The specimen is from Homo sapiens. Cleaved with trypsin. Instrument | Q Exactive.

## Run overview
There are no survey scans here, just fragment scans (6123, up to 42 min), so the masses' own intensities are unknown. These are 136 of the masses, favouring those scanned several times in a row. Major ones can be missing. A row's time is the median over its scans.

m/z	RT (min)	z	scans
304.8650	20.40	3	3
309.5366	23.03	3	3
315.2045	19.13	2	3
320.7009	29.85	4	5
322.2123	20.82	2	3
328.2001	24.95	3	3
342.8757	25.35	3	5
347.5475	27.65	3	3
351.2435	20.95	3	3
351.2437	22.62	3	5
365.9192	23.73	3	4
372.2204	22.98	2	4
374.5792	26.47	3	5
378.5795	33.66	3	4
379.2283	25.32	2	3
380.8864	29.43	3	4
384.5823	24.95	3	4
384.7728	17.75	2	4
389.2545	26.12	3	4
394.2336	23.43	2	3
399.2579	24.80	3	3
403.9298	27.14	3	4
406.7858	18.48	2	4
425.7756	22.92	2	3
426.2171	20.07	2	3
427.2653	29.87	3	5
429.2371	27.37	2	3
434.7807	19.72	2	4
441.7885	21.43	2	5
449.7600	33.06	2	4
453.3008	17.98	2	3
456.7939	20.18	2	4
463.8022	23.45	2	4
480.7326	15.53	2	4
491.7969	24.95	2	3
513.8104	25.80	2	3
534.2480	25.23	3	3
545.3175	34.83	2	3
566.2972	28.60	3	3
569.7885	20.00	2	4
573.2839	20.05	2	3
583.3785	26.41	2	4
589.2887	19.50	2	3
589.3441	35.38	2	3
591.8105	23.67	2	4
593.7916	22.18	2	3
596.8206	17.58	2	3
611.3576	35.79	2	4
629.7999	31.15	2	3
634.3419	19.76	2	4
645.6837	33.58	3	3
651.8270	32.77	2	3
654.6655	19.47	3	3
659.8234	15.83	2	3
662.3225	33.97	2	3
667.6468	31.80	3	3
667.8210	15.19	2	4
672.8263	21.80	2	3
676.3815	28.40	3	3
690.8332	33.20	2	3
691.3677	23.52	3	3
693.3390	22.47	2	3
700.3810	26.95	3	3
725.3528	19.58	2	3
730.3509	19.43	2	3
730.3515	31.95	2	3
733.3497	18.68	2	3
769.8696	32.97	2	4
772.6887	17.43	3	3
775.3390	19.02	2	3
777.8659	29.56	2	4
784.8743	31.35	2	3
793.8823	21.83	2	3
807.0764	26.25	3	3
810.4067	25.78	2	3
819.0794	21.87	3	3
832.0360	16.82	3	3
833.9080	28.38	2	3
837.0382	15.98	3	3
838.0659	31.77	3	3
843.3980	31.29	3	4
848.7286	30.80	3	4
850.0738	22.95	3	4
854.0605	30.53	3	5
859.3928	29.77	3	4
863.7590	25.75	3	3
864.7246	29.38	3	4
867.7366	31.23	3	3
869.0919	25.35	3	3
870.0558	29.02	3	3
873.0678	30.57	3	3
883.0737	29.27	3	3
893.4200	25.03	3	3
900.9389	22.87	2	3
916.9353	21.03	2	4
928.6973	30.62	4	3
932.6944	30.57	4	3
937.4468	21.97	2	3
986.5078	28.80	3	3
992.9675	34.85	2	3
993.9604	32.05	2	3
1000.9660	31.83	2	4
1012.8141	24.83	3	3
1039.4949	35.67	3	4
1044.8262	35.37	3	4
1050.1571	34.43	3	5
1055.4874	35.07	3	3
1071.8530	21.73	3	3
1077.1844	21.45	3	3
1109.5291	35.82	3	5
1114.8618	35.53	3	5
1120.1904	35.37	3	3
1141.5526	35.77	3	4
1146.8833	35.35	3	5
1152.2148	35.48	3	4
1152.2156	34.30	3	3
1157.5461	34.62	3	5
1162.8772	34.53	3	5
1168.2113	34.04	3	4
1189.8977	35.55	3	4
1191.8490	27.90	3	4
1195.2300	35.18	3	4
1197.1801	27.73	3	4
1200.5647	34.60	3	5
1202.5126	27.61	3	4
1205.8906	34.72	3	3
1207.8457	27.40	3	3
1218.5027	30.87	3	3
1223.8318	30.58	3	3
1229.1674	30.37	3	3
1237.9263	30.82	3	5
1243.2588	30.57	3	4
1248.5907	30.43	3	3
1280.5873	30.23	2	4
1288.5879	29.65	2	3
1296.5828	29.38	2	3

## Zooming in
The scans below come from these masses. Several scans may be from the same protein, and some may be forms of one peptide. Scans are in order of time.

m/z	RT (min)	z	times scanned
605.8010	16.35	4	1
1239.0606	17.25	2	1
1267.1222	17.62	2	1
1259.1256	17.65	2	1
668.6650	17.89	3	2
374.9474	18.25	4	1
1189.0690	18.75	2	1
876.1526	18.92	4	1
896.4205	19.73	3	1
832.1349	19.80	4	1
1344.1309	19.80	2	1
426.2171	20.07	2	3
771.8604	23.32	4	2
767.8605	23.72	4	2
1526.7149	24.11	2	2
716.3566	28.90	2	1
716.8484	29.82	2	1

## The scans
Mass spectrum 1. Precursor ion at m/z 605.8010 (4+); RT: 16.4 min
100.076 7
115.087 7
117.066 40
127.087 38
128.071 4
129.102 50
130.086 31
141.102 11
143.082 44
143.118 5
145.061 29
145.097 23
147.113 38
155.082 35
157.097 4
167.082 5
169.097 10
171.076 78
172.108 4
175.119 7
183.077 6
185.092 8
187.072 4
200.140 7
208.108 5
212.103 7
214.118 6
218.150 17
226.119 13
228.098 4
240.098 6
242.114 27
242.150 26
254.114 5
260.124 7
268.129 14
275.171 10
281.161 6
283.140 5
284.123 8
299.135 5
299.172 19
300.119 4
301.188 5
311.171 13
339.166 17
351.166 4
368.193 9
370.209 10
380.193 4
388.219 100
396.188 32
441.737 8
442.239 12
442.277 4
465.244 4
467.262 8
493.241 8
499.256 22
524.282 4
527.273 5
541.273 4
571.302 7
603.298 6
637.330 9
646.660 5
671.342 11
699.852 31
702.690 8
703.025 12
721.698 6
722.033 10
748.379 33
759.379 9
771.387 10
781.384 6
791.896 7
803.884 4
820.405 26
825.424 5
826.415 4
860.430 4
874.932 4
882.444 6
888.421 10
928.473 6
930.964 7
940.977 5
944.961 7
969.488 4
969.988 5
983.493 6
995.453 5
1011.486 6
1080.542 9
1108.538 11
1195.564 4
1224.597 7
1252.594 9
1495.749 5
Matched peaks:
mz,ion
147.11,y1 +K
218.15,y2 +A
275.17,y3 +G
388.22,y4 +P(ox)
928.47,y10
571.30,y12(2+) +GR
671.34,y14(2+) +EA
699.85,y15(2+) +G
1495.75,y16 +P
748.38,y16(2+)
499.26,y16(3+)
791.90,y17(2+) +S
820.41,y18(2+) +G
940.98,y20(2+) +P(ox)K
969.49,y21(2+) +G
646.66,y21(3+)
702.69,y23(3+) +PA
721.70,y24(3+) +G
759.38,y25(3+) +P(ox)
145.06,b2 +GS
781.38,b9
129.10,y1-H2O
130.09,y1-NH3
200.14,y2-H2O
370.21,y4-H2O
240.10,b3-H2O
117.07,a2
226.12,GPA internal
242.11,AGP(ox) internal
242.15,AGL internal
268.13,P(ox)GP internal
283.14,GPAG internal
284.12,PGE internal
299.14,GSPG internal
299.17,GP(ox)K internal
300.12,P(ox)GE internal
339.17,P(ox)GPA internal
396.19,P(ox)GPAG internal
467.26,PAGP(ox)K internal
524.28,PAGP(ox)KG internal
703.03,y23(3+) isotope
722.03,y24(3+) isotope
969.99,y21(2+) isotope
Best candidate: GSP(ox)GPAGP(ox)KGSPGEAGRP(ox)GEAGLP(ox)GAK (60%) or GSPGP(ox)AGP(ox)KGSPGEAGRP(ox)GEAGLP(ox)GAK (15%)

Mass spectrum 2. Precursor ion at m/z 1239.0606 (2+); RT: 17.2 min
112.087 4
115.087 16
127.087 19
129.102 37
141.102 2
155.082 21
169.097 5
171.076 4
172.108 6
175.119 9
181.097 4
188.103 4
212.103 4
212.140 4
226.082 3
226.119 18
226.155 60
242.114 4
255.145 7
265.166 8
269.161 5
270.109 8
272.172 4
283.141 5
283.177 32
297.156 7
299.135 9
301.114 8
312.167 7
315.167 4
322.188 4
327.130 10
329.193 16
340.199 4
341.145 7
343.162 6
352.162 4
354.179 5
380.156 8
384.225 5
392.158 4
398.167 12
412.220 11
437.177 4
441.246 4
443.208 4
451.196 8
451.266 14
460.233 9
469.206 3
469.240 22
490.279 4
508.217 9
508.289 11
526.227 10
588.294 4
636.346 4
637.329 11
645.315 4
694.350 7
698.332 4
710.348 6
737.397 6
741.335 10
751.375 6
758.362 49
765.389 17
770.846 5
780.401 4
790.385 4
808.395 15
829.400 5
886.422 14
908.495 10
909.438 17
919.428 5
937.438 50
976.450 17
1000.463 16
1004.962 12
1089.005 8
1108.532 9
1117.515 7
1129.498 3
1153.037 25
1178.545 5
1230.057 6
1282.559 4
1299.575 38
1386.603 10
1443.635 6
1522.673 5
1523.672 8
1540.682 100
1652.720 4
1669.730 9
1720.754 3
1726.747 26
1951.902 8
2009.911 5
Matched peaks:
mz,ion
175.12,y1 +R
272.17,y2 +P
329.19,y3 +G
460.23,y4 +M
588.29,y5 +Q
645.32,y6 +G
758.36,y7 +P(ox)
829.40,y8 +A
886.42,y9 +G
1000.46,y10 +N
1129.50,y11 +E
1299.58,y13 +P(ox)G
1386.60,y14 +S
1443.64,y15 +G
1540.68,y16 +P
770.85,y16(2+)
1669.73,y17 +E
1726.75,y18 +G
1951.90,y20 +PK
976.45,y20(2+)
1004.96,y21(2+) +G
1089.01,y23(2+) +PA
1117.52,y24(2+) +G
1153.04,y25(2+) +A
301.11,b4
398.17,b5 +P
469.21,b6 +A
526.23,b7 +G
751.38,b9 +PK
808.40,b10 +G
937.44,b11 +E
1178.55,b14 +PGS
255.15,y2-NH3
312.17,y3-NH3
443.21,y4-NH3
741.34,y7-NH3
1282.56,y13-NH3
1522.67,y16-H2O
226.08,b3-H2O
380.16,b5-H2O
451.20,b6-H2O
508.22,b7-H2O
790.39,b10-H2O
919.43,b11-H2O
780.40,a10
909.44,a11
1230.06,parent-H2O(2+)
127.09,GP-CO internal
141.10,PA-CO internal
155.08,GP internal
169.10,PA internal
171.08,P(ox)G internal
226.12,AGP internal
226.16,PK internal
242.11,PGS internal
283.14,GPAG internal
283.18,GPK internal
297.16,AGPA internal
299.14,P(ox)GQ internal
315.17,KGE internal
340.20,GPKG internal
341.15,DAGP internal
412.22,PKGE internal
451.27,PAGPK internal
508.29,PAGPKG internal
112.09,imm R-NH3
1523.67,y16-H2O isotope
Best candidate: GDAGPAGPKGEPGSP(ox)GENGAP(ox)GQMGPR (75%)

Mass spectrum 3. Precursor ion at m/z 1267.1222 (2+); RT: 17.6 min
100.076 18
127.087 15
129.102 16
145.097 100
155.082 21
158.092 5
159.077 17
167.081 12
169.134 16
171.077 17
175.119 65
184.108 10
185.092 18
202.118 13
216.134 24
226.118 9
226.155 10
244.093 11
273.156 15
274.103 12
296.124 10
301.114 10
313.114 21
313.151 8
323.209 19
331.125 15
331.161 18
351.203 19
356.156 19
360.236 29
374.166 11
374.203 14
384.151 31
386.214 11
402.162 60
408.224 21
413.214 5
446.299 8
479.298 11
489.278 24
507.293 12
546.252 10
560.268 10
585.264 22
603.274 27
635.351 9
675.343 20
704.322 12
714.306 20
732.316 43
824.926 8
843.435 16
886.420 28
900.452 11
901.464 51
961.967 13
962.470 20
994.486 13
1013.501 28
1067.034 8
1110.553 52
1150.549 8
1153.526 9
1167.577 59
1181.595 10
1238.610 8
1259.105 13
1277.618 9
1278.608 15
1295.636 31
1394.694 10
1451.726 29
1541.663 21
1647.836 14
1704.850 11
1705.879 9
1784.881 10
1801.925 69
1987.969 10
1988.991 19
Matched peaks: -
Best candidate: no reliable match

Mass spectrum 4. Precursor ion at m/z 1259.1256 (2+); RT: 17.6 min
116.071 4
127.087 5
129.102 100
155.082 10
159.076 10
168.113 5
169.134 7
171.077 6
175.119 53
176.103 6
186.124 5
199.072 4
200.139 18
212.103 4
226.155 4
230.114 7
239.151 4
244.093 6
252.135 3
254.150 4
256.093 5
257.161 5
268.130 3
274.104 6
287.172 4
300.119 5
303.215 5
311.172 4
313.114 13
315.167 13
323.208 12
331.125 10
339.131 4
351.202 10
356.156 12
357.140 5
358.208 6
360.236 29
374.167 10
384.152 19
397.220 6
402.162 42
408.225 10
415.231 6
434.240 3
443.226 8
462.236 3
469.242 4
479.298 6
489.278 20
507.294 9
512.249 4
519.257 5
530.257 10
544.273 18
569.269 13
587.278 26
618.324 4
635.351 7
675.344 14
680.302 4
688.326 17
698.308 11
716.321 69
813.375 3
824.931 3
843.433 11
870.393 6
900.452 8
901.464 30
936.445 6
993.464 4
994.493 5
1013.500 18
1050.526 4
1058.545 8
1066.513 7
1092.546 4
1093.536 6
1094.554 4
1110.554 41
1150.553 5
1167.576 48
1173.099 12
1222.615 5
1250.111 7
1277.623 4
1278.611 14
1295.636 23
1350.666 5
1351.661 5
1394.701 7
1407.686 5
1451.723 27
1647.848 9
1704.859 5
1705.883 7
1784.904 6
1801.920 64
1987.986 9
Matched peaks:
mz,ion
175.12,y1 +R
303.22,y2 +K
360.24,y3 +G
489.28,y4 +E
618.32,y5 +E
675.34,y6 +G
843.43,y8 +PA
900.45,y9 +G
1013.50,y10 +P(ox)
1110.55,y11 +P
1167.58,y12 +G
1295.64,y13 +Q
1394.70,y14 +V
1451.72,y15 +G
1647.85,y17 +PV
1704.86,y18 +G
1801.92,y19 +P
901.46,y19(2+)
1987.99,y21 +GE
994.49,y21(2+)
1058.55,y22(2+) +K
1173.10,y25(2+) +TGA
274.10,b3 +GDT
331.13,b4 +G
402.16,b5 +A
530.26,b6 +K
587.28,b7 +G
716.32,b8 +E
813.38,b9 +P
870.39,b10 +G
1066.51,b12 +PV
1222.62,b14 +GV
1350.67,b15 +Q
1407.69,b16 +G
1092.55,y11-H2O
1093.54,y11-NH3
1150.55,y12-NH3
1277.62,y13-H2O
1278.61,y13-NH3
1784.90,y19-NH3
256.09,b3-H2O
313.11,b4-H2O
384.15,b5-H2O
512.25,b6-H2O
569.27,b7-H2O
698.31,b8-H2O
374.17,a5
688.33,a8
1250.11,parent-H2O(2+)
127.09,PG-CO internal
155.08,PG internal
159.08,TG internal
171.08,P(ox)G internal
186.12,KG internal
200.14,AK internal
212.10,TGA-H2O internal
230.11,TGA internal
252.14,PGP internal
254.15,GPV internal
257.16,GAK internal
268.13,GPP(ox) internal
311.17,GPVG internal
315.17,KGE internal
351.20,PGPV internal
358.21,TGAK internal
408.23,PGPVG internal
507.29,PGPVGV internal
1351.66,b15 isotope
Best candidate: GDTGAKGEPGPVGVQGPP(ox)GPAGEEGKR (90%)

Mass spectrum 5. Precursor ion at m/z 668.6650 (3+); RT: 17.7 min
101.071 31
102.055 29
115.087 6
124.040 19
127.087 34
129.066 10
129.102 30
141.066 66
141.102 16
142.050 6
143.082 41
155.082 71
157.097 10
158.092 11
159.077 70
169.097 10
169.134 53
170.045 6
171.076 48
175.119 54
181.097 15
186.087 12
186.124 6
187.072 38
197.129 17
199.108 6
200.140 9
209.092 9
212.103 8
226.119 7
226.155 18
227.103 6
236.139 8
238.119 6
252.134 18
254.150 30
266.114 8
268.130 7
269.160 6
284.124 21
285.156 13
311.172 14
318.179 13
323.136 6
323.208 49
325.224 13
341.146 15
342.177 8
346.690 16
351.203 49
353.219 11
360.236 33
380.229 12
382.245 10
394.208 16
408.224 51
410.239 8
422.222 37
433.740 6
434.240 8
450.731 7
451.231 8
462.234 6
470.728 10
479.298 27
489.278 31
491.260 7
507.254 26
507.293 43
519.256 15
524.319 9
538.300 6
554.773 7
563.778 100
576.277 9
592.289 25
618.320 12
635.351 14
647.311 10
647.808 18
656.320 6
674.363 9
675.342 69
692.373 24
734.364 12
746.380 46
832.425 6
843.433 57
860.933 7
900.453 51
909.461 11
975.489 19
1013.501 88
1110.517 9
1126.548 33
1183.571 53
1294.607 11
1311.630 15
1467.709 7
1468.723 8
Relative to scan 4, the neutral mass is about 513.26 Da lighter. Shared peaks include that scan's y1, y3, y4, y5, y6, y8, y9 and y10.
Matched peaks:
mz,ion
175.12,y1 +R
360.24,y3 +GK
489.28,y4 +E
618.32,y5 +E
675.34,y6 +G
746.38,y7 +A
843.43,y8 +P
422.22,y8(2+)
900.45,y9 +G
450.73,y9(2+)
1013.50,y10 +P(ox)
507.25,y10(2+)
1126.55,y11 +P(ox)
563.78,y11(2+)
1183.57,y12 +G
592.29,y12(2+)
1311.63,y13 +Q
656.32,y13(2+)
1467.71,y15 +GV
734.36,y15(2+)
832.43,y17(2+) +PV
860.93,y18(2+) +G
909.46,y19(2+) +P
187.07,b2 +GE
284.12,b3 +P
341.15,b4 +G
158.09,y1-NH3
236.14,y4-H2O(2+)
554.77,y11-H2O(2+)
1294.61,y13-NH3
647.31,y13-H2O(2+)
647.81,y13-NH3(2+)
266.11,b3-H2O
323.14,b4-H2O
519.26,b6-H2O
576.28,b7-H2O
159.08,a2
127.09,PG-CO internal
129.07,AG internal
129.10,VG-CO internal
141.10,PA-CO internal
143.08,GP(ox)-CO internal
155.08,PG internal
157.10,VG internal
169.10,PA internal
169.13,PV-CO internal
171.08,GP(ox) internal
186.09,QG internal
186.12,GK internal
197.13,PV internal
199.11,EP-CO internal
209.09,EP-H2O internal
226.12,GPA internal
227.10,EP internal
252.13,PGP internal
254.15,GPV internal
268.13,P(ox)GP internal
285.16,GVQ internal
311.17,GPVG internal
342.18,GVQG internal
351.20,PGPV internal
353.22,PVGV internal
408.22,PGPVG internal
507.29,PGPVGV internal
538.30,PVGVQG internal
101.07,imm Q
102.06,imm E
451.23,y9(2+) isotope
1468.72,y15 isotope
Best candidate: GEPGPVGVQGP(ox)P(ox)GPAGEEGKR (90%)

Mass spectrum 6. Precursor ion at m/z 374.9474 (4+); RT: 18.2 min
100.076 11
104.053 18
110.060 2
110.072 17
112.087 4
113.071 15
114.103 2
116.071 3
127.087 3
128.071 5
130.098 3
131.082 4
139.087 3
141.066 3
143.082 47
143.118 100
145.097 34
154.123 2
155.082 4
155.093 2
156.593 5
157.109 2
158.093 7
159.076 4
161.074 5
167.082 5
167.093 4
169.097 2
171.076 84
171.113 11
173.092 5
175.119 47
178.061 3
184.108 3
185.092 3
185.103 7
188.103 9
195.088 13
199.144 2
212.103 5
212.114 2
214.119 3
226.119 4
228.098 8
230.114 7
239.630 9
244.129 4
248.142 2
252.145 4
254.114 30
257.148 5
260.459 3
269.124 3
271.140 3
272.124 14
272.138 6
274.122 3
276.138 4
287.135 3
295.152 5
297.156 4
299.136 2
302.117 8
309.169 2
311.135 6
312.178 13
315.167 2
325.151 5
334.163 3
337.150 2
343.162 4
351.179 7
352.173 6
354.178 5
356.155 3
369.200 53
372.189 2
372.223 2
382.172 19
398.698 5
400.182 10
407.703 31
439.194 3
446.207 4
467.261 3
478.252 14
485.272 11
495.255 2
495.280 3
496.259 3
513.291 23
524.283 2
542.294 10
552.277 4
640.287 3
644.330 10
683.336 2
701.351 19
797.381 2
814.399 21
Matched peaks:
mz,ion
175.12,y1 +R
312.18,y2 +H
156.59,y2(2+)
369.20,y3 +G
185.10,y3(2+)
644.33,y5 +M(ox)K
701.35,y6 +G
351.18,y6(2+)
814.40,y7 +P(ox)
407.70,y7(2+)
272.14,y7(3+)
171.11,b2 +GL
157.11,y1-H2O
158.09,y1-NH3
295.15,y2-NH3
352.17,y3-NH3
495.26,b6-H2O
552.28,b7-H2O
143.12,a2
131.08,GT-CO internal
141.07,GT-H2O internal
143.08,P(ox)G-CO internal
145.10,TA-CO internal
155.08,TA-H2O internal
159.08,GT internal
167.09,GH-CO internal
171.08,P(ox)G internal
173.09,TA internal
195.09,GH internal
212.10,GTA-H2O internal
230.11,GTA internal
248.14,M(ox)K-CO internal
254.11,P(ox)GT-H2O internal
272.12,P(ox)GT internal
276.14,M(ox)K internal
287.14,GTAG internal
343.16,P(ox)GTA internal
400.18,P(ox)GTAG internal
446.21,P(ox)GM(ox)K internal
640.29,P(ox)GM(ox)KGH internal
104.05,imm M
110.07,imm H
112.09,imm R-NH3
Best candidate: GLP(ox)GTAGLP(ox)GM(ox)KGHR (70%)

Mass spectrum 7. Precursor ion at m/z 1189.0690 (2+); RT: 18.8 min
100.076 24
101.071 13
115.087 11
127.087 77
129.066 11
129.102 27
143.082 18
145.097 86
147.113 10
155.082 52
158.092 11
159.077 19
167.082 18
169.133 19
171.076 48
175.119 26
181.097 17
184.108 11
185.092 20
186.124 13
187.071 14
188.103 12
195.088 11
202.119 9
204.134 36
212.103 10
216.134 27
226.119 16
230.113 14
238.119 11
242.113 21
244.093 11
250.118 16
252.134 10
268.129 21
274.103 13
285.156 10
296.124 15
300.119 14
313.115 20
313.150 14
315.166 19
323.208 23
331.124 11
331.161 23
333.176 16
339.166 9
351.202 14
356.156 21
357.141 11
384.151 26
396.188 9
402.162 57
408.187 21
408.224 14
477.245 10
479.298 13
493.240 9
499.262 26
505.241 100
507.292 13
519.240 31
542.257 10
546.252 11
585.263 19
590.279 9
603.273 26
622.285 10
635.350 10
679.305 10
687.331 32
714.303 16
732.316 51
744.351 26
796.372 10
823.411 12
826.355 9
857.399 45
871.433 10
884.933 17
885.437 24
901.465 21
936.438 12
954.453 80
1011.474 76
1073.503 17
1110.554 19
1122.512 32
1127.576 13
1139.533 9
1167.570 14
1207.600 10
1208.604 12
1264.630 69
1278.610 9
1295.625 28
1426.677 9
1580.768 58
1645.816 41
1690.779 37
Matched peaks: -
Best candidate: unidentified

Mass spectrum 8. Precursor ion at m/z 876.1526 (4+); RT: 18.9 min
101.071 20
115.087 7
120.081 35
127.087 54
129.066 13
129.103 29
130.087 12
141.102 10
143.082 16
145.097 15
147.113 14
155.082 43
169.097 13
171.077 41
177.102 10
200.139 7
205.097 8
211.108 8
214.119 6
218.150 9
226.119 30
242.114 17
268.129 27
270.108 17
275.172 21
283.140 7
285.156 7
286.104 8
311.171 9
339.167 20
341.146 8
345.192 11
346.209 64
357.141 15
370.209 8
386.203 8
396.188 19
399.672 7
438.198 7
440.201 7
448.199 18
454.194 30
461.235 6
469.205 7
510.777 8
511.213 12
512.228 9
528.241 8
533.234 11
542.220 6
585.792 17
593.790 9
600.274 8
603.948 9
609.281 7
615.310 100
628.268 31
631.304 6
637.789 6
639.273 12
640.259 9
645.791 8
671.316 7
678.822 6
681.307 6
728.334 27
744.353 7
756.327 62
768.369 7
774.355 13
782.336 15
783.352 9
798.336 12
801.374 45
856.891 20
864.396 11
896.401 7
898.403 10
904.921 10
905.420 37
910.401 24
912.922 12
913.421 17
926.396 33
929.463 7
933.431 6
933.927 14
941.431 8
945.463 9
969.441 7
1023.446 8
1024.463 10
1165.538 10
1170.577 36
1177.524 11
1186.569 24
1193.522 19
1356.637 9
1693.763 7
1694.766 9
Matched peaks:
mz,ion
147.11,y1 +K
218.15,y2 +A
275.17,y3 +G
346.21,y4 +A
461.24,y5 +D
615.31,y7 +PG
744.35,y8 +E
801.37,y9 +G
929.46,y10 +K
1170.58,y13 +P(ox)GA
585.79,y13(2+)
904.92,y20(2+)
933.43,y21(2+) +G
129.07,b2 +GA
242.11,b3 +P(ox)
756.33,b8
926.40,b10 +P(ox)G
1023.45,b11 +P
512.23,b11(2+)
1193.52,b13 +P(ox)G
645.79,b14(2+) +P
681.31,b15(2+) +A
783.35,b17(2+) +GF
1693.76,b19 +AG
129.10,y1-H2O
130.09,y1-NH3
200.14,y2-H2O
1694.77,y19-NH3
101.07,a2
214.12,a3
728.33,a8
898.40,a10
226.12,GPA internal
268.13,P(ox)GP internal
270.11,PGD internal
283.14,GPAG internal
286.10,P(ox)GD internal
339.17,P(ox)GPA internal
341.15,GEPG internal
357.14,AP(ox)GD internal
370.21,P(ox)GAK internal
386.20,AKGE internal
396.19,P(ox)GPAG internal
438.20,P(ox)GPP(ox)G internal
454.19,PP(ox)GAD internal
469.21,PGDAGA internal
511.21,PP(ox)GADG internal
542.22,P(ox)GADGQ internal
628.27,P(ox)GDRGE internal
120.08,imm F
Best candidate: GAP(ox)GDRGEP(ox)GPP(ox)GPAGFAGPP(ox)GADGQP(ox)GAKGEPGDAGAK (65%)

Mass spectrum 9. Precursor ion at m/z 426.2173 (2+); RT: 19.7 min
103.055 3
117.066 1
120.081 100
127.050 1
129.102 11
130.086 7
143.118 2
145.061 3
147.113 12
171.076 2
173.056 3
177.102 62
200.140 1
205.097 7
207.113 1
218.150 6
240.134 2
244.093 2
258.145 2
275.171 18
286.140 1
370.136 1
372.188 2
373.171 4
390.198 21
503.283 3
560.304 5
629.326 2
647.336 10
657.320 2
Matched peaks:
mz,ion
147.11,y1 +K
218.15,y2 +A
275.17,y3 +G
390.20,y4 +D
503.28,y5 +L
560.30,y6 +G
647.34,y7 +S
205.10,b2 +GF
129.10,y1-H2O
130.09,y1-NH3
200.14,y2-H2O
258.15,y3-NH3
372.19,y4-H2O
373.17,y4-NH3
629.33,y7-H2O
177.10,a2
117.07,SG-CO internal
127.05,SG-H2O internal
145.06,SG internal
173.06,DG internal
244.09,DGA internal
286.14,GLD internal
120.08,imm F
Best candidate: GFSGLDGAK (50%) or GFSGIDGAK (50%)

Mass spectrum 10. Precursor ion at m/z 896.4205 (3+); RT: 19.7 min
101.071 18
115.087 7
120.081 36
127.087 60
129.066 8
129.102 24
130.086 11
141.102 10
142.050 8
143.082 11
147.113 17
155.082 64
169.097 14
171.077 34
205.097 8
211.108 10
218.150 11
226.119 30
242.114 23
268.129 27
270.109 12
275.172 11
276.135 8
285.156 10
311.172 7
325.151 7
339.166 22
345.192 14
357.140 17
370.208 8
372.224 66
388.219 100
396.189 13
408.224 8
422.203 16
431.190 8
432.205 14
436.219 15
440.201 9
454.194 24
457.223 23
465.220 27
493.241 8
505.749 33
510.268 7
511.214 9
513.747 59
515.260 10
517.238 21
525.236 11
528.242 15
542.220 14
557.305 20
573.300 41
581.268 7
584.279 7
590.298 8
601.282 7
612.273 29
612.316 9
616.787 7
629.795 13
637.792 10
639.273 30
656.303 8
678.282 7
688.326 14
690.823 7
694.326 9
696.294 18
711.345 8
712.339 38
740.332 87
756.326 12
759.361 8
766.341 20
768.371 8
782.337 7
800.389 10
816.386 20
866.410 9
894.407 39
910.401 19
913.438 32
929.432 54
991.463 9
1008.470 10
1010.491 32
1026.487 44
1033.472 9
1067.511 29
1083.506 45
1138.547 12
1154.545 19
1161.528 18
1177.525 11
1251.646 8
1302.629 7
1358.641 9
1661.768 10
Matched peaks:
mz,ion
147.11,y1 +K
218.15,y2 +A
275.17,y3 +G
388.22,y4 +P(ox)
573.30,y6 +GQ
688.33,y7 +D
759.36,y8 +A
816.39,y9 +G
929.43,y10 +P(ox)
465.22,y10(2+)
1026.49,y11 +P
513.75,y11(2+)
1083.51,y12 +G
1154.55,y13 +A
1358.64,y15 +GF
129.07,b2 +GA
226.12,b3 +P
740.33,b8
894.41,b10 +PG
991.46,b11 +P
1161.53,b13 +P(ox)G
581.27,b13(2+)
629.80,b14(2+) +P
1661.77,b19
129.10,y1-H2O
130.09,y1-NH3
370.21,y4-H2O
1008.47,y11-H2O
656.30,b15-H2O(2+)
101.07,a2
712.34,a8
866.41,a10
127.09,PG-CO internal
141.10,AP-CO internal
143.08,P(ox)G-CO internal
155.08,PG internal
169.10,AP internal
171.08,P(ox)G internal
205.10,GF internal
211.11,PP(ox) internal
242.11,QP(ox) internal
268.13,GPP(ox) internal
270.11,PGD internal
276.14,AGF internal
325.15,GPP(ox)G internal
339.17,P(ox)GPA internal
357.14,P(ox)GAD internal
396.19,P(ox)GPAG internal
422.20,PGPP(ox)G internal
436.22,PP(ox)GPA internal
454.19,PP(ox)GAD internal
493.24,PP(ox)GPAG internal
511.21,PP(ox)GADG internal
542.22,P(ox)GADGQ internal
612.27,PGDRGE internal
120.08,imm F
Best candidate: GAPGDRGEPGPP(ox)GPAGFAGPP(ox)GADGQP(ox)GAK (65%)

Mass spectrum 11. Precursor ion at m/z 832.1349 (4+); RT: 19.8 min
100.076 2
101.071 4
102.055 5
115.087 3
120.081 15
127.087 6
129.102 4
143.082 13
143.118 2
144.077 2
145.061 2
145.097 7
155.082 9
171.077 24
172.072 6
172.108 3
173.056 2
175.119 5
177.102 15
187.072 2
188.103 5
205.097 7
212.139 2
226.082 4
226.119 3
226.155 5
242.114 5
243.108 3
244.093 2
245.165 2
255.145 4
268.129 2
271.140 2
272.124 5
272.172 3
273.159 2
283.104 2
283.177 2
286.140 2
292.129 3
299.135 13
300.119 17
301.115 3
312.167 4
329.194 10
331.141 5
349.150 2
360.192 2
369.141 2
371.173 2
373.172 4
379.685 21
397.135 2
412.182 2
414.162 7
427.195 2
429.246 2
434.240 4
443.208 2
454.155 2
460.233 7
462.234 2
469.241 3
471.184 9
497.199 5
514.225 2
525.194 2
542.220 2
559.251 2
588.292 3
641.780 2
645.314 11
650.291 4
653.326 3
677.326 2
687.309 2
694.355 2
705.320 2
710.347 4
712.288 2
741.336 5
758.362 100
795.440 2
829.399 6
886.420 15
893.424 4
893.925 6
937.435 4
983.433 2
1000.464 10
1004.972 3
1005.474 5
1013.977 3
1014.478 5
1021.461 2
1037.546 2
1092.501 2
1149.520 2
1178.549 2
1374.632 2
Matched peaks: -
Best candidate: unknown

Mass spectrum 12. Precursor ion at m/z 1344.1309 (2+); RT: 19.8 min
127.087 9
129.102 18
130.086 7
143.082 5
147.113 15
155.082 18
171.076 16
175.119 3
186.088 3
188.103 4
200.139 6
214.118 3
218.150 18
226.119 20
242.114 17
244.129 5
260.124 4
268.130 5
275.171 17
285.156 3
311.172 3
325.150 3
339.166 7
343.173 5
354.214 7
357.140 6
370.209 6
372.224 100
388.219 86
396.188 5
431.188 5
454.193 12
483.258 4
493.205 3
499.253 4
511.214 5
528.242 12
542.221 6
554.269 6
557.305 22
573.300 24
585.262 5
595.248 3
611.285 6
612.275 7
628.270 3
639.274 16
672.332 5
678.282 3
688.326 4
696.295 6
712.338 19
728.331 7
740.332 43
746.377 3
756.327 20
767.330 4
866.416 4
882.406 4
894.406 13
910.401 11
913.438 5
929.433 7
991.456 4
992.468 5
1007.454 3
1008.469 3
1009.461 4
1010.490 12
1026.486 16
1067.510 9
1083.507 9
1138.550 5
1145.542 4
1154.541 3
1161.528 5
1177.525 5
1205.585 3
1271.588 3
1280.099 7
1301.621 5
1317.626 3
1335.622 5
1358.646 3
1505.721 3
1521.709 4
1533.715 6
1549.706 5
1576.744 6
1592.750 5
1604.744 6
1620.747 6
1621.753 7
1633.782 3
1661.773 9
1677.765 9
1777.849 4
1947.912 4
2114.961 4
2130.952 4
Matched peaks:
mz,ion
147.11,y1 +K
218.15,y2 +A
275.17,y3 +G
388.22,y4 +P(ox)
573.30,y6 +GQ
688.33,y7 +D
929.43,y10 +P(ox)GA
1026.49,y11 +P
1083.51,y12 +G
1154.54,y13 +A
1301.62,y14 +F
1358.65,y15 +G
1777.85,y20
1947.91,y22 +P(ox)G
1145.54,y25(2+) +RGE
1280.10,y28(2+) +PGD
226.12,b3 +GAP
554.27,b6 +GDR
611.29,b7 +G
740.33,b8 +E
910.40,b10 +P(ox)G
1007.45,b11 +P
1161.53,b13 +PG
1533.72,b17
1604.74,b18 +A
1661.77,b19 +G
2114.96,b24
129.10,y1-H2O
130.09,y1-NH3
200.14,y2-H2O
370.21,y4-H2O
499.25,y5-NH3
1008.47,y11-H2O
1009.46,y11-NH3
1271.59,y28-NH3(2+)
991.46,b23-H2O(2+)
712.34,a8
882.41,a10
1505.72,a17
1576.74,a18
1633.78,a19
1335.62,parent-NH3(2+)
127.09,PG-CO internal
143.08,P(ox)G-CO internal
155.08,PG internal
171.08,P(ox)G internal
186.09,GQ internal
214.12,QP(ox)-CO internal
242.11,QP(ox) internal
268.13,P(ox)GP internal
325.15,GPP(ox)G internal
339.17,AGPP(ox) internal
343.17,RGE internal
357.14,GEP(ox)G internal
454.19,PP(ox)GAD internal
511.21,PP(ox)GADG internal
542.22,P(ox)GADGQ internal
612.28,PGDRGE internal
Best candidate: GAPGDRGEP(ox)GPPGPAGFAGPP(ox)GADGQP(ox)GAK (55%) or GAPGDRGEPGPP(ox)GPAGFAGPP(ox)GADGQP(ox)GAK (10%)

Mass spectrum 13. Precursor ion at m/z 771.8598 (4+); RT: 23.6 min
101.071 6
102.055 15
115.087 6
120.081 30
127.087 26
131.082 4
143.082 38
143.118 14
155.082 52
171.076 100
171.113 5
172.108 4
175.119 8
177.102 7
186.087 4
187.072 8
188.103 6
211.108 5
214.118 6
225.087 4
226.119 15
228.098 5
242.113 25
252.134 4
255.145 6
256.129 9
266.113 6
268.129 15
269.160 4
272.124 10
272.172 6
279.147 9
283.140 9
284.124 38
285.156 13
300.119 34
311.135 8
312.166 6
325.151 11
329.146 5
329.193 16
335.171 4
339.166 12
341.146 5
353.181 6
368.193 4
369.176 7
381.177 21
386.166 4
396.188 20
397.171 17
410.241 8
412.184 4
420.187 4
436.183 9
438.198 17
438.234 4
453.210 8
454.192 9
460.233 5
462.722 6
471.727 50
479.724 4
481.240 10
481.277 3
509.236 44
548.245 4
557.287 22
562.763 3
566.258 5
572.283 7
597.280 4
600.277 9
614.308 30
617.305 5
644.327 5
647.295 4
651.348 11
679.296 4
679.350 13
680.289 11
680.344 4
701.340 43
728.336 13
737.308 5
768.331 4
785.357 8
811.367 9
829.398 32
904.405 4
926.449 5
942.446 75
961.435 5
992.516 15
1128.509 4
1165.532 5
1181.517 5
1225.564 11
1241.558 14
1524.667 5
Matched peaks:
mz,ion
175.12,y1 +R
272.17,y2 +P
329.19,y3 +G
460.23,y4 +M
557.29,y5 +P
279.15,y5(2+)
614.31,y6 +G
701.34,y7 +S
829.40,y9 +GA
942.45,y10 +P(ox)
471.73,y10(2+)
1128.51,y12 +GE
1241.56,y13 +P(ox)
1524.67,y16 +PGE
811.37,y17(2+) +P
171.11,b2 +GL
438.23,b5 +P(ox)GP
255.15,y2-NH3
312.17,y3-NH3
597.28,y6-NH3
462.72,y10-H2O(2+)
143.12,a2
410.24,a5
242.11,P(ox)GA internal
252.13,GPP internal
266.11,PGE-H2O internal
268.13,P(ox)GP internal
283.14,GPQ internal
284.12,PGE internal
300.12,GEP(ox) internal
325.15,GPP(ox)G internal
329.15,P(ox)GAS internal
339.17,PP(ox)GA internal
381.18,P(ox)GPP(ox) internal
386.17,P(ox)GASG internal
396.19,P(ox)GPQ internal
397.17,PGEP(ox) internal
412.18,P(ox)GAP(ox)G internal
438.20,P(ox)GPP(ox)G internal
453.21,P(ox)GPQG internal
454.19,PGEP(ox)G internal
509.24,P(ox)GPP(ox)GA internal
600.28,P(ox)GPQGF internal
101.07,imm Q
102.06,imm E
120.08,imm F
Best candidate: GLP(ox)GPP(ox)GAP(ox)GPQGFQGPPGEP(ox)GEP(ox)GASGPMGPR (50%) or GLP(ox)GPP(ox)GAP(ox)GPQGFQGPP(ox)GEPGEP(ox)GASGPMGPR (20%)

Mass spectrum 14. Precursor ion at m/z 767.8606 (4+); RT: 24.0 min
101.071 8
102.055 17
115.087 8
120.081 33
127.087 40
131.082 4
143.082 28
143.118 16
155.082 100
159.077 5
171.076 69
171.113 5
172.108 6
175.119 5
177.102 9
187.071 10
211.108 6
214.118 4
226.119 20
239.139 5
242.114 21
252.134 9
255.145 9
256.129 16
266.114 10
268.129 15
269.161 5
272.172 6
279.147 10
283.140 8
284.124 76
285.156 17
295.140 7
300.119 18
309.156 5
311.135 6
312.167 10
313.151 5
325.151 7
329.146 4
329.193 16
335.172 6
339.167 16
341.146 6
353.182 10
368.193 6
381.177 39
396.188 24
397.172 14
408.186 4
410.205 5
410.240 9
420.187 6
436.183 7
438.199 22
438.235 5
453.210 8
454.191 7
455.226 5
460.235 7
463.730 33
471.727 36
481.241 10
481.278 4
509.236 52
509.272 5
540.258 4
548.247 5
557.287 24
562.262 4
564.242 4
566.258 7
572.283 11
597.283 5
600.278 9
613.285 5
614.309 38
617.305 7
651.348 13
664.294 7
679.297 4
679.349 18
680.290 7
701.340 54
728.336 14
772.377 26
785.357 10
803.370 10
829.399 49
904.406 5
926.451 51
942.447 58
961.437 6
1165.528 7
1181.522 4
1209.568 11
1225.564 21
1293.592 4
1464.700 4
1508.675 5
Matched peaks:
mz,ion
175.12,y1 +R
272.17,y2 +P
329.19,y3 +G
460.24,y4 +M
557.29,y5 +P
279.15,y5(2+)
614.31,y6 +G
701.34,y7 +S
772.38,y8 +A
829.40,y9 +G
942.45,y10 +P(ox)
471.73,y10(2+)
1225.56,y13 +PGE
613.29,y13(2+)
1508.68,y16 +PGE
803.37,y17(2+) +P
171.11,b2 +GL
438.24,b5 +P(ox)GP
255.15,y2-NH3
312.17,y3-NH3
540.26,y5-NH3
597.28,y6-NH3
143.12,a2
410.24,a5
242.11,P(ox)GA internal
252.13,GPP internal
266.11,PGE-H2O internal
268.13,P(ox)GP internal
283.14,GPQ internal
284.12,PGE internal
300.12,GEP(ox) internal
309.16,GPPG internal
313.15,ASGP internal
325.15,GPP(ox)G internal
329.15,P(ox)GAS internal
339.17,PP(ox)GA internal
341.15,GEPG internal
381.18,P(ox)GPP(ox) internal
396.19,P(ox)GPQ internal
397.17,PGEP(ox) internal
438.20,P(ox)GPP(ox)G internal
453.21,P(ox)GPQG internal
454.19,PGEP(ox)G internal
509.24,P(ox)GPP(ox)GA internal
600.28,P(ox)GPQGF internal
101.07,imm Q
102.06,imm E
120.08,imm F
Best candidate: GLP(ox)GPP(ox)GAP(ox)GPQGFQGPPGEPGEP(ox)GASGPMGPR (35%) or GLP(ox)GPP(ox)GAP(ox)GPQGFQGPPGEP(ox)GEPGASGPMGPR (25%)

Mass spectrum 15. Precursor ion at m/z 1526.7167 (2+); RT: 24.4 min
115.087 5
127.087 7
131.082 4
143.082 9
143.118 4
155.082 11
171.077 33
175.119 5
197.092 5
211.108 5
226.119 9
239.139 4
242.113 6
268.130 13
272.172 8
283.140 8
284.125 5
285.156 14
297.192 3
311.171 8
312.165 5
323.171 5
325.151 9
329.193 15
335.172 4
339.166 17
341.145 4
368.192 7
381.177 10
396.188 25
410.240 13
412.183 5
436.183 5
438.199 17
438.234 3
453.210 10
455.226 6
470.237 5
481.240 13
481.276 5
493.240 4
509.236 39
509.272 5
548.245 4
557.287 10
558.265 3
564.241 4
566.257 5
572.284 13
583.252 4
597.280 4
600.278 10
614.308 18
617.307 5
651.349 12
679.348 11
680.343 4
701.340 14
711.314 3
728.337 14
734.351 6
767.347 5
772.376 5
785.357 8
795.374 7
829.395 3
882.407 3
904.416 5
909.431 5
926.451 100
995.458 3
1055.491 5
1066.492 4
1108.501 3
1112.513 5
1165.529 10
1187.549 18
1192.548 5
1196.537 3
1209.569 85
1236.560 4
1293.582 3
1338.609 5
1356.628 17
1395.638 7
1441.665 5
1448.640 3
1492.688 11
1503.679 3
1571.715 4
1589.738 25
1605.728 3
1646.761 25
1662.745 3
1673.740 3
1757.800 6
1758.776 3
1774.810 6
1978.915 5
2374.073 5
Matched peaks:
mz,ion
175.12,y1 +R
272.17,y2 +P
329.19,y3 +G
557.29,y5 +PM
614.31,y6 +G
701.34,y7 +S
772.38,y8 +A
829.40,y9 +G
926.45,y10 +P
1055.49,y11 +E
1112.51,y12 +G
1209.57,y13 +P
1338.61,y14 +E
1395.64,y15 +G
1492.69,y16 +P
1589.74,y17 +P
795.37,y17(2+)
1646.76,y18 +G
1774.81,y19 +Q
1978.92,y21 +GF
2374.07,y25
1187.55,y25(2+)
1356.63,y29(2+)
1441.67,y31(2+) +P(ox)G
438.23,b5
679.35,b8 +P(ox)GA
312.17,y3-NH3
597.28,y6-NH3
909.43,y10-NH3
1192.55,y13-NH3
1571.72,y17-H2O
1757.80,y19-NH3
323.17,b4-H2O
143.12,a2
410.24,a5
651.35,a8
127.09,GP-CO internal
143.08,P(ox)G-CO internal
155.08,GP internal
171.08,P(ox)G internal
211.11,PP(ox) internal
226.12,PQ internal
242.11,P(ox)GA internal
268.13,P(ox)GP internal
283.14,GPQ internal
284.13,PGE internal
325.15,GPP(ox)G internal
339.17,PP(ox)GA internal
341.15,GEPG internal
381.18,P(ox)GPP(ox) internal
396.19,P(ox)GPQ internal
412.18,P(ox)GAP(ox)G internal
438.20,P(ox)GPP(ox)G internal
453.21,P(ox)GPQG internal
509.24,P(ox)GPP(ox)GA internal
558.27,PQGFQ internal
600.28,P(ox)GPQGF internal
Best candidate: GLP(ox)GPP(ox)GAP(ox)GPQGFQGPPGEPGEPGASGPMGPR (70%)

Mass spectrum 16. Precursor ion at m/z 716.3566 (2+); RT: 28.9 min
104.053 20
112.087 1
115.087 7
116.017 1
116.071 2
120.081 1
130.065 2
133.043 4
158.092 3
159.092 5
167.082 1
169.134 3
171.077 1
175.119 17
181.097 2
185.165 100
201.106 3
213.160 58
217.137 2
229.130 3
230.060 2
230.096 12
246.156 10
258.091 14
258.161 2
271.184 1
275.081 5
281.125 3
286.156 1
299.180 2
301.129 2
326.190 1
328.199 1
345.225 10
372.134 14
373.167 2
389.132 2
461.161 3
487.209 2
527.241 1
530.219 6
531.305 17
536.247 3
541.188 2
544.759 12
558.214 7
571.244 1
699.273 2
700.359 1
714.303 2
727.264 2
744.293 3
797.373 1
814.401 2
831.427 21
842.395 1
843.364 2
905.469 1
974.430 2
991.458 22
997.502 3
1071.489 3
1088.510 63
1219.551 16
Matched peaks:
mz,ion
175.12,y1 +R
246.16,y2 +A
345.23,y3 +V
531.31,y4 +W
831.43,y6 +NW
991.46,y7 +C(cam)
1088.51,y8 +P
544.76,y8(2+)
1219.55,y9 +M
213.16,b2 +VI
158.09,y1-NH3
229.13,y2-NH3
328.20,y3-NH3
700.36,y5-NH3
814.40,y6-NH3
974.43,y7-NH3
1071.49,y8-NH3
536.25,y8-NH3(2+)
326.19,b3-H2O
185.17,a2
230.10,PC(cam)-CO internal
258.09,PC(cam) internal
258.16,WV-CO internal
275.08,C(cam)N internal
286.16,WV internal
301.13,NW internal
372.13,PC(cam)N internal
373.17,WW internal
389.13,MPC(cam) internal
461.16,C(cam)NW internal
487.21,NWW internal
558.21,PC(cam)NW internal
744.29,PC(cam)NWW internal
843.36,PC(cam)NWWV internal
104.05,imm M
112.09,imm R-NH3
133.04,imm C(cam)
159.09,imm W
Best candidate: VIMPC(cam)NWWVAR (99%)

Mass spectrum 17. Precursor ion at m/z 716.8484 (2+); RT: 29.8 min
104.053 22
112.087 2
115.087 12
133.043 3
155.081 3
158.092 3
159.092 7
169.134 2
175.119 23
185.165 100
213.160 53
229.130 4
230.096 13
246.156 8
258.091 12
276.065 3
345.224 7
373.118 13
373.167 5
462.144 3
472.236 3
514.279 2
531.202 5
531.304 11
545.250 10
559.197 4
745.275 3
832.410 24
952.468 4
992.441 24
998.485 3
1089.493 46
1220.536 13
Compared with scan 16, this peptide measures about 0.98 Da heavier. The peaks in common include that scan's b2, y1, y2, y3 and y4. Shifted by that mass, divided by the ion's charge: scan 16's y6 to 832.41, y7 to 992.44, y8 to 1089.49, y8(2+) to 545.25, y9 to 1220.54.
Matched peaks:
mz,ion
175.12,y1 +R
246.16,y2 +A
345.22,y3 +V
531.30,y4 +W
832.41,y6 +N(deam)W
992.44,y7 +C(cam)
1089.49,y8 +P
545.25,y8(2+)
1220.54,y9 +M
213.16,b2 +VI
158.09,y1-NH3
229.13,y2-NH3
514.28,y4-NH3
185.17,a2
230.10,PC(cam)-CO internal
258.09,PC(cam) internal
276.07,C(cam)N(deam) internal
373.12,PC(cam)N(deam) internal
373.17,WW internal
462.14,C(cam)N(deam)W internal
472.24,WWV internal
559.20,PC(cam)N(deam)W internal
745.28,PC(cam)N(deam)WW internal
104.05,imm M
112.09,imm R-NH3
133.04,imm C(cam)
159.09,imm W
Best candidate: VIMPC(cam)N(deam)WWVAR (95%)

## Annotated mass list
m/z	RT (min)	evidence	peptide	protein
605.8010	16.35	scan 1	GSP(ox)GPAGP(ox)KGSPGEAGRP(ox)GEAGLP(ox)GAK (uncertain)	COL1A1, if the peptide is right
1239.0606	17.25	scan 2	GDAGPAGPKGEPGSP(ox)GENGAP(ox)GQMGPR (uncertain)	COL1A1, if the peptide is right
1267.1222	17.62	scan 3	no label	-
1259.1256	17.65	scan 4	GDTGAKGEPGPVGVQGPP(ox)GPAGEEGKR	COL1A1
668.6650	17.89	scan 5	GEPGPVGVQGP(ox)P(ox)GPAGEEGKR	COL1A1
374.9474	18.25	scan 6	GLP(ox)GTAGLP(ox)GM(ox)KGHR (uncertain)	COL1A1, if the peptide is right
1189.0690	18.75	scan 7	no label	-
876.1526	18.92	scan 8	GAP(ox)GDRGEP(ox)GPP(ox)GPAGFAGPP(ox)GADGQP(ox)GAKGEPGDAGAK (uncertain)	COL1A1, if the peptide is right
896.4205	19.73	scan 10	GAPGDRGEPGPP(ox)GPAGFAGPP(ox)GADGQP(ox)GAK (uncertain)	COL1A1, if the peptide is right
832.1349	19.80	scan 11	no label	-
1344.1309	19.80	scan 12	GAPGDRGEP(ox)GPPGPAGFAGPP(ox)GADGQP(ox)GAK (uncertain)	COL1A1, if the peptide is right
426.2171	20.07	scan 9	GFSGLDGAK (I or L uncertain)	COL1A1
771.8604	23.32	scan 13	GLP(ox)GPP(ox)GAP(ox)GPQGFQGPPGEP(ox)GEP(ox)GASGPMGPR (only a guess)	COL1A1, if the peptide is right
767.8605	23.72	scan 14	GLP(ox)GPP(ox)GAP(ox)GPQGFQGPPGEPGEP(ox)GASGPMGPR (only a guess)	COL1A1, if the peptide is right
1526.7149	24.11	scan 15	GLP(ox)GPP(ox)GAP(ox)GPQGFQGPPGEPGEPGASGPMGPR (uncertain)	COL1A1, if the peptide is right
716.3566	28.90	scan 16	VIMPC(cam)NWWVAR	TNMD
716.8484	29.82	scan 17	VIMPC(cam)N(deam)WWVAR	TNMD

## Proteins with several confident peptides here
- Scans 4, 5 and 9: 3 peptides of Collagen alpha-1(I) chain (COL1A1, P02452). These scans cover residues 269-277 and 443-469 of its 1464 residues. Scans 1, 2, 6, 8, 10, 12, 13, 14 and 15 may belong here too.